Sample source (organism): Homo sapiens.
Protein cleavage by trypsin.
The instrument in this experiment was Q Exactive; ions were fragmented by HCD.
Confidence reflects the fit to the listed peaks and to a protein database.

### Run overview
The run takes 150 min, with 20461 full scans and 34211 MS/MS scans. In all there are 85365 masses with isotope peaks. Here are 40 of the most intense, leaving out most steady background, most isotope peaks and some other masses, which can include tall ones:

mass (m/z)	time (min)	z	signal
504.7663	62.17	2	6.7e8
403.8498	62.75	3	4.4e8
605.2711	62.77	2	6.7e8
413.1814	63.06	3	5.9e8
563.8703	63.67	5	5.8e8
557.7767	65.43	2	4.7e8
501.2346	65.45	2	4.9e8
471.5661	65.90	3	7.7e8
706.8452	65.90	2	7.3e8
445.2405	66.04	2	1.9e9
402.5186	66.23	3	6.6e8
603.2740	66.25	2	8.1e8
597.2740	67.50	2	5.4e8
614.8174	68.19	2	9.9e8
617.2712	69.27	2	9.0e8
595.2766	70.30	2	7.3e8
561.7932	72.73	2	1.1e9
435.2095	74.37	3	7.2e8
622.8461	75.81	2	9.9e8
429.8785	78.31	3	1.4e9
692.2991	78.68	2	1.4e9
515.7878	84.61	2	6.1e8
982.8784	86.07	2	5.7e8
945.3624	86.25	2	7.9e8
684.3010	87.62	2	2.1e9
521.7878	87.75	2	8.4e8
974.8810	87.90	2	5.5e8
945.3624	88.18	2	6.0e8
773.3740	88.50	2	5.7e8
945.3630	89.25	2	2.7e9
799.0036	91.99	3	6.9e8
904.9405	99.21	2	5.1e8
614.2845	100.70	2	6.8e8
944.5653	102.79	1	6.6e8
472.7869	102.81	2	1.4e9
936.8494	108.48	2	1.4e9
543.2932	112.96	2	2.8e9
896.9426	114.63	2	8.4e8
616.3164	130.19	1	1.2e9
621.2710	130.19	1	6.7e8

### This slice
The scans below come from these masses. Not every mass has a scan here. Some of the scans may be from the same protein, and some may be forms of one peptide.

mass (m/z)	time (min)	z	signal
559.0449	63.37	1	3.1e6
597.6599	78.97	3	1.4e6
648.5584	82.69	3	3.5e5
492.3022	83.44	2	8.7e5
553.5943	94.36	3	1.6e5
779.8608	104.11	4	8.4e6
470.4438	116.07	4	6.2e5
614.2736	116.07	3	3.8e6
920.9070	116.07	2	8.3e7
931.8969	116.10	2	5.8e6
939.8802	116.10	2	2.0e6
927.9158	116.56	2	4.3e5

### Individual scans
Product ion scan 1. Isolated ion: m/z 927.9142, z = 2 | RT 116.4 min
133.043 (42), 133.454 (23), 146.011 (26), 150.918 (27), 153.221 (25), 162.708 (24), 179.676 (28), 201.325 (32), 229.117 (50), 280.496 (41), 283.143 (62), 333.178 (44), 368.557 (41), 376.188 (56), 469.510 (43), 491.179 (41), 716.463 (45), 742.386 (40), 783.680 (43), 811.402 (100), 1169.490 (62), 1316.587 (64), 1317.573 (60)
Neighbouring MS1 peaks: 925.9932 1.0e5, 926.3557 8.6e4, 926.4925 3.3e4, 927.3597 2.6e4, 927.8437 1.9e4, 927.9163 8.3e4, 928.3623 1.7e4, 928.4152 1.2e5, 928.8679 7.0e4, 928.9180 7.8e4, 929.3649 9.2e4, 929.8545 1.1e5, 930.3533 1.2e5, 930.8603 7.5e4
Ions assigned:
y6+	811.402
y10+	1316.587
b2+ +ID	229.117
b3+ +F	376.188
Rank 1: IDFYFDENPYFE[Methyl]NK
Estimated confidence: 35%

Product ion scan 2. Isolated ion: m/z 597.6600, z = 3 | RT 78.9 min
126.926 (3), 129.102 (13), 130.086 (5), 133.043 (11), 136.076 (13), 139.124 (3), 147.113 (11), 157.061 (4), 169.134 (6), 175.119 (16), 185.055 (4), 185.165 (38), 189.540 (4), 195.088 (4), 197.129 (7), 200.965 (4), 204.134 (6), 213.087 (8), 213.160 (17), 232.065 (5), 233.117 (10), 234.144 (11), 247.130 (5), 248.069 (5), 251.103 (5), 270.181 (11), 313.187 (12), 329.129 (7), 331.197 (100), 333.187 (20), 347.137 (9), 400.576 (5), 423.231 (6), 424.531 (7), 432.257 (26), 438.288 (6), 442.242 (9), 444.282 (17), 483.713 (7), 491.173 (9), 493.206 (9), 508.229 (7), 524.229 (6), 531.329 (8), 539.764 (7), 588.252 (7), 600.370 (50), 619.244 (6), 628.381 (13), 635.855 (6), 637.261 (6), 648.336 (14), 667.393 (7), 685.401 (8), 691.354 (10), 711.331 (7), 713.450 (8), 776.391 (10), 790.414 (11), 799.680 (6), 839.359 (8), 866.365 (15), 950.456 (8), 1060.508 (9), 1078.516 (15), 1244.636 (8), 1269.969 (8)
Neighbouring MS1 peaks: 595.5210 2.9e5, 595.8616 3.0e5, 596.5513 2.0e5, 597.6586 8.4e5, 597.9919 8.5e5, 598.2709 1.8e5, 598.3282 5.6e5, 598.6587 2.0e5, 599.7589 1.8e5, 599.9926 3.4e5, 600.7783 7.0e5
Ions assigned:
y1+ +K	147.113
y2+ +S	234.144
y3+ +P	331.197
y4+ +I	444.282
y6+ +GV	600.370
y7+ +I	713.450
b2+ +LV	213.160
b9+	950.456
b10+ +Q	1078.516
b10++	539.764
y1-H2O+	129.102
y1-NH3+	130.086
y3-H2O+	313.187
b10-H2O+	1060.508
a2+	185.165
int. HG	195.088
int. IGV	270.181
int. PHGESE	637.261
Rank 1: LVTPHGESEQIGVIPSK
Estimated confidence: 99%

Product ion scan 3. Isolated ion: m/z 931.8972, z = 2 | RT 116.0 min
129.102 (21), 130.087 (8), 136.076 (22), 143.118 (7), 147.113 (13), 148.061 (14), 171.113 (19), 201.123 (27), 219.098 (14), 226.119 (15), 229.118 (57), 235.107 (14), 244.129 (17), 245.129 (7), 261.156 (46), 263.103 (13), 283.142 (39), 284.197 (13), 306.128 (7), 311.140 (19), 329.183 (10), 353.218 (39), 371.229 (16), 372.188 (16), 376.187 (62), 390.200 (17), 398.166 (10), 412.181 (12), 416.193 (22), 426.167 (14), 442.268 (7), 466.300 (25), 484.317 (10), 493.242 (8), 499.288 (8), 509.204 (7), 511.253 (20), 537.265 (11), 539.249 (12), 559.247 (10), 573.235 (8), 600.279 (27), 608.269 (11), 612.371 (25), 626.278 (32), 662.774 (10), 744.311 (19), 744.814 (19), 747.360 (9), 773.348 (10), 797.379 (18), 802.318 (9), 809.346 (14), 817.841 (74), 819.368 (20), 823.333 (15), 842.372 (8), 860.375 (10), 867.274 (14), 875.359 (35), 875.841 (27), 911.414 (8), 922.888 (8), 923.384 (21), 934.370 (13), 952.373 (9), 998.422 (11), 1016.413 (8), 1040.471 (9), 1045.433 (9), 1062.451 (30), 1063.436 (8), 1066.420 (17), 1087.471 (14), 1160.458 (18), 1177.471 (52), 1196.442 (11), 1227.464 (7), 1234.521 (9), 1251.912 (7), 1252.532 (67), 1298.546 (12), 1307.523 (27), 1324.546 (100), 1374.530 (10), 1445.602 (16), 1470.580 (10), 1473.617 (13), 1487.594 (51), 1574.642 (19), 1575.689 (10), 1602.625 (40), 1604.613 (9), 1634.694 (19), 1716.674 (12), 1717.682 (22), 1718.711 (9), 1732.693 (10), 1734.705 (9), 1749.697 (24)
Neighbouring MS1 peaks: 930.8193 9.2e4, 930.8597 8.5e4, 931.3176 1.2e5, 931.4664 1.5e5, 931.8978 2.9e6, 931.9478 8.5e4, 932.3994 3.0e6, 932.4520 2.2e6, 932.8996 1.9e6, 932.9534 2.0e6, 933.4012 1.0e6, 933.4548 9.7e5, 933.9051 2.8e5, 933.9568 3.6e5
Ions assigned:
y1+ +K	147.113
y2+ +N	261.156
y3+ +E	390.200
y4+ +F	537.265
y6+ +PY	797.379
y7+ +N	911.414
y8+ +E	1040.471
y9+ +D[Cation:Na]	1177.471
y10+ +F	1324.546
y10++	662.774
y11+ +Y	1487.594
y11++	744.311
y12+ +F	1634.694
y12++	817.841
y13+ +D	1749.697
y13++	875.359
b2+ +ID	229.118
b3+ +F	376.187
b4+ +Y	539.249
b6+ +FD[Cation:Na]	823.333
b7+ +E	952.373
b8+ +N	1066.420
b11+ +PYF	1473.617
b12+ +E	1602.625
b13+ +N	1716.674
y1-H2O+	129.102
y1-NH3+	130.087
y2-NH3+	244.129
y3-H2O+	372.188
y9-NH3+	1160.458
y10-NH3+	1307.523
y11-NH3+	1470.580
y13-NH3+	1732.693
b7-H2O+	934.370
a2+	201.123
a4+	511.253
a11+	1445.602
a12+	1574.642
precursor-H2O++	922.888
precursor-NH3++	923.384
int. DF-CO	235.107
int. DF	263.103
int. FY-CO	283.142
int. FY	311.140
int. DFY	426.167
int. DFYF	573.235
immonium Y	136.076
y11++ isotope	744.814
b13+ isotope	1717.682
Rank 1: IDFYFDENPYFENK + a sodium ion in place of a proton (+21.982 Da) (site open)
Estimated confidence: 90%

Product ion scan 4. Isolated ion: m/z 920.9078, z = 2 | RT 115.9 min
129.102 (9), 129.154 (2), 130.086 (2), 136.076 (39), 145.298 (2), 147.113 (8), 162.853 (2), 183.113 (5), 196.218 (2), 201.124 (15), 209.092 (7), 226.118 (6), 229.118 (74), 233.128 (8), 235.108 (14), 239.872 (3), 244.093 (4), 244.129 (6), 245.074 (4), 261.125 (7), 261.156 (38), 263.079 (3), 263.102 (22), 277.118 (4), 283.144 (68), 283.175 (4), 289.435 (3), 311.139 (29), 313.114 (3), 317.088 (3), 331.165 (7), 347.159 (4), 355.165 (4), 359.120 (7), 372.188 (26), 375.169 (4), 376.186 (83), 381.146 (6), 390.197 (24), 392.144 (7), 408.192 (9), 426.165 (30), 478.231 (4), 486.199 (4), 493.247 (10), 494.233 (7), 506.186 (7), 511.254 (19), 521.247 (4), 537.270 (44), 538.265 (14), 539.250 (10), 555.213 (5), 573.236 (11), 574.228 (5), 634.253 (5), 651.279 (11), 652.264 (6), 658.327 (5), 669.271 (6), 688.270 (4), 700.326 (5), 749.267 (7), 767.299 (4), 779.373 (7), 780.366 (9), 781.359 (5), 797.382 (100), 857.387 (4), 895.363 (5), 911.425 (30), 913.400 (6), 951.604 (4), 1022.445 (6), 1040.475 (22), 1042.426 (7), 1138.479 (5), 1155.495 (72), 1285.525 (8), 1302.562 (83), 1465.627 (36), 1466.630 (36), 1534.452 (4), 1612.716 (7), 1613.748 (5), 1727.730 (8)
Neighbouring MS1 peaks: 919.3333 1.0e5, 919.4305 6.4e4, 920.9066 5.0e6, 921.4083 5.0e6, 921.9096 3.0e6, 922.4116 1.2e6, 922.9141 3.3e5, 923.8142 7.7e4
Compared with scan 3, this peptide measures about 21.98 Da lighter. Recurring here: scan 3's b4+, y1+, y2+, y3+, y4+, y6+, y7+ and y8+. Shifted by that mass: that scan's y9+ to 1155.495, y10+ to 1302.562, y11+ to 1465.627, y13+ to 1727.730.
Ions assigned:
y1+ +K	147.113
y2+ +N	261.156
y3+ +E	390.197
y4+ +F	537.270
y5+ +Y	700.326
y6+ +P	797.382
y7+ +N	911.425
y8+ +E	1040.475
y9+ +D	1155.495
y10+ +F	1302.562
y11+ +Y	1465.627
y13+ +DF	1727.730
b2+ +ID	229.118
b3+ +F	376.186
b4+ +Y	539.250
y1-H2O+	129.102
y1-NH3+	130.086
y2-NH3+	244.129
y3-H2O+	372.188
y6-H2O+	779.373
y9-NH3+	1138.479
y10-NH3+	1285.525
a2+	201.124
a4+	511.254
int. PY-CO	233.128
int. DF-CO	235.108
int. EN	244.093
int. DE	245.074
int. PY	261.125
int. DF	263.102
int. FE	277.118
int. FY-CO	283.144
int. FY	311.139
int. DEN	359.120
int. NPY	375.169
int. FDE	392.144
int. PYF	408.192
int. DFY	426.165
int. FDEN	506.186
int. DFYF	573.236
int. PYFEN	651.279
immonium Y	136.076
y11+ isotope	1466.630
Rank 1: IDFYFDENPYFENK
Estimated confidence: 99%

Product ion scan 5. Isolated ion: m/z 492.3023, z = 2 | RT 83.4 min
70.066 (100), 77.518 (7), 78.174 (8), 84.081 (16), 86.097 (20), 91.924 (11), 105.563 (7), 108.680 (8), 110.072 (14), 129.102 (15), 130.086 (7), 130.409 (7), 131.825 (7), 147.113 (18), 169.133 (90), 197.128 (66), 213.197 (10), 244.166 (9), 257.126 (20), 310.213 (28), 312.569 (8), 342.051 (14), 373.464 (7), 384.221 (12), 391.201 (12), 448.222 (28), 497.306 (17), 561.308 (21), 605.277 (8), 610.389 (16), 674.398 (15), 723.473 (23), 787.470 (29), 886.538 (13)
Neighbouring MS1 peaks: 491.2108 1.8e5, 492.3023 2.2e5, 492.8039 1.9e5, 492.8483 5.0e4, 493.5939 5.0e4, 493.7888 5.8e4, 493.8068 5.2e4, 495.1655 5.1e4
Ions assigned:
y1+ +K	147.113
y3+ +PM[Oxidation]	391.201
y4+ +G	448.222
y5+ +L	561.308
y6+ +I	674.398
y7+ +I	787.470
y8+ +V	886.538
b2+ +PV	197.128
b3+ +I	310.213
y1-H2O+	129.102
y1-NH3+	130.086
y5-CH4SO+	497.306
y6-CH4SO+	610.389
y7-CH4SO+	723.473
a2+	169.133
immonium P	70.066
immonium K-NH3	84.081
immonium L/I	86.097
Rank 1: PVIILGPM[Oxidation]K
Estimated confidence: 98%

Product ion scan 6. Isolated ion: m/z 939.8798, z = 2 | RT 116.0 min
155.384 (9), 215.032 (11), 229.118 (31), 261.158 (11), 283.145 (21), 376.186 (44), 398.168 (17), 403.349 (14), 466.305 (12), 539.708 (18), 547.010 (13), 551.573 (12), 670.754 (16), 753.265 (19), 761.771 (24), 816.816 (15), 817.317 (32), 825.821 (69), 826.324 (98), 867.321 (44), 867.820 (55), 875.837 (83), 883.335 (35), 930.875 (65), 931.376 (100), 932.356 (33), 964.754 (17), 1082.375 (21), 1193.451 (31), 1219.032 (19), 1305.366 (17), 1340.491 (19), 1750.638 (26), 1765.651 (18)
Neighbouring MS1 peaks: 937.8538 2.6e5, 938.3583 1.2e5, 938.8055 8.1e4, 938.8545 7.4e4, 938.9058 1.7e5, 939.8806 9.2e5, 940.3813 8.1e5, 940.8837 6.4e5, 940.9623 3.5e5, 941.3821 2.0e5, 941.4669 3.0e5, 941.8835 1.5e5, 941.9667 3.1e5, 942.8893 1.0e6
Against scan 4, the neutral mass is about 37.94 Da heavier. Shared peaks include scan 4's b2+, b3+ and y2+. Shifted by that mass: scan 4's y9+ to 1193.451, y10+ to 1340.491, y13+ to 1765.651.
Ions assigned:
y2+ +NK	261.158
y9+	1193.451
y10+ +F	1340.491
y10++	670.754
y12++ +FY	825.821
y13+ +D	1765.651
y13++	883.335
b2+ +ID	229.118
b3+ +F	376.186
b8+	1082.375
y12-H2O++	816.816
y12-NH3++	817.317
precursor-H2O++	930.875
precursor-NH3++	931.376
y12++ isotope	826.324
Rank 1: IDFYFDENPYFENK + a calcium ion in place of two protons (+37.947 Da) (site open)
Estimated confidence: 90%

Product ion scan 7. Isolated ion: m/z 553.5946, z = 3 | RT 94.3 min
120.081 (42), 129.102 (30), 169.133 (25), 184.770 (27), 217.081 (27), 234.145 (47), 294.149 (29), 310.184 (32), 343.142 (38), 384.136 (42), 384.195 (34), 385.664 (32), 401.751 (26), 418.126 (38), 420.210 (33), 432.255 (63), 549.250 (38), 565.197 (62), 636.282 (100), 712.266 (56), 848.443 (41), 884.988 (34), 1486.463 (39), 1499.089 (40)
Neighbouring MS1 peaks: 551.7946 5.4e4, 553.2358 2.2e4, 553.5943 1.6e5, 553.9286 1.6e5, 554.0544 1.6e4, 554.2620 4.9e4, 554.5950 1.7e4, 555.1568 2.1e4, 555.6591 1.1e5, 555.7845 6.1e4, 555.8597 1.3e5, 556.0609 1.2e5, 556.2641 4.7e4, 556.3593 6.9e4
Ions assigned:
y2+ +SK	234.145
y4+ +AD	420.210
y5+ +E	549.250
y6+ +S	636.282
y8+ +VL	848.443
b3+ +C[Pyro-carbamidomethyl]HH	418.126
b4+ +F	565.197
b5+ +F	712.266
y1-H2O+	129.102
int. SE	217.081
immonium F	120.081
Rank 1: C[Pyro-carbamidomethyl]HHFFVVLSEADSK
Estimated confidence: 70%

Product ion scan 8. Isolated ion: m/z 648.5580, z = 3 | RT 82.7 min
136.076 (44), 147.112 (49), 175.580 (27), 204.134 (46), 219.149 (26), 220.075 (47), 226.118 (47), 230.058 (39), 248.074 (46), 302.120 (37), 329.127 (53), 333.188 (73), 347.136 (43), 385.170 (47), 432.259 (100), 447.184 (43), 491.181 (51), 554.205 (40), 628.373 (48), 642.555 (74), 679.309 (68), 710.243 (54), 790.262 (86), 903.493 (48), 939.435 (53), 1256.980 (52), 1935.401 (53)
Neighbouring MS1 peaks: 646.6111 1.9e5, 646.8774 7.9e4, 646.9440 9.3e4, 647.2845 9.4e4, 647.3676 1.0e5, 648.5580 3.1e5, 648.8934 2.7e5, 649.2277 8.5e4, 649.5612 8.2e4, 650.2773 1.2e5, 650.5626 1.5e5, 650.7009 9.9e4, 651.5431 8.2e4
Ions assigned: nothing assigned
Rank 1: unassigned

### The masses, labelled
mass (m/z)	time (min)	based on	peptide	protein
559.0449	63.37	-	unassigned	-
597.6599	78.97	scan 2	LVTPHGESEQIGVIPSK	DLG3
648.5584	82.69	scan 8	unassigned	-
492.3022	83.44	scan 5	PVIILGPM[Oxidation]K	DLG3 (or a close relative)
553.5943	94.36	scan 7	C[Pyro-carbamidomethyl]HHFFVVLSEADSK (uncertain)	CLPX, if the peptide is right
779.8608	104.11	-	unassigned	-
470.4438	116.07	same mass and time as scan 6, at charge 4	IDFYFDENPYFENK plus a calcium ion in place of two protons (+37.947 Da), site not determined	SET (or a close relative)
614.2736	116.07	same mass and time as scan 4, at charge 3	IDFYFDENPYFENK	SET (or a close relative)
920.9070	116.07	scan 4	IDFYFDENPYFENK	SET (or a close relative)
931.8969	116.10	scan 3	IDFYFDENPYFENK with a sodium ion in place of a proton (+21.982 Da); the site is not settled	SET (or a close relative)
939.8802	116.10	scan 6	IDFYFDENPYFENK + a calcium ion in place of two protons (+37.947 Da) (site open)	SET (or a close relative)
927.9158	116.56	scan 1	IDFYFDENPYFE[Methyl]NK (only a guess)	SET (or a close relative), if the peptide is right

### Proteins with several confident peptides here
- Scans 2 and 5: 2 peptides of Disks large homolog 3 (DLG3, Q92796). These scans cover residues 548-564 and 629-637 of its 817 residues. 1 of the peptides could also come from a close relative.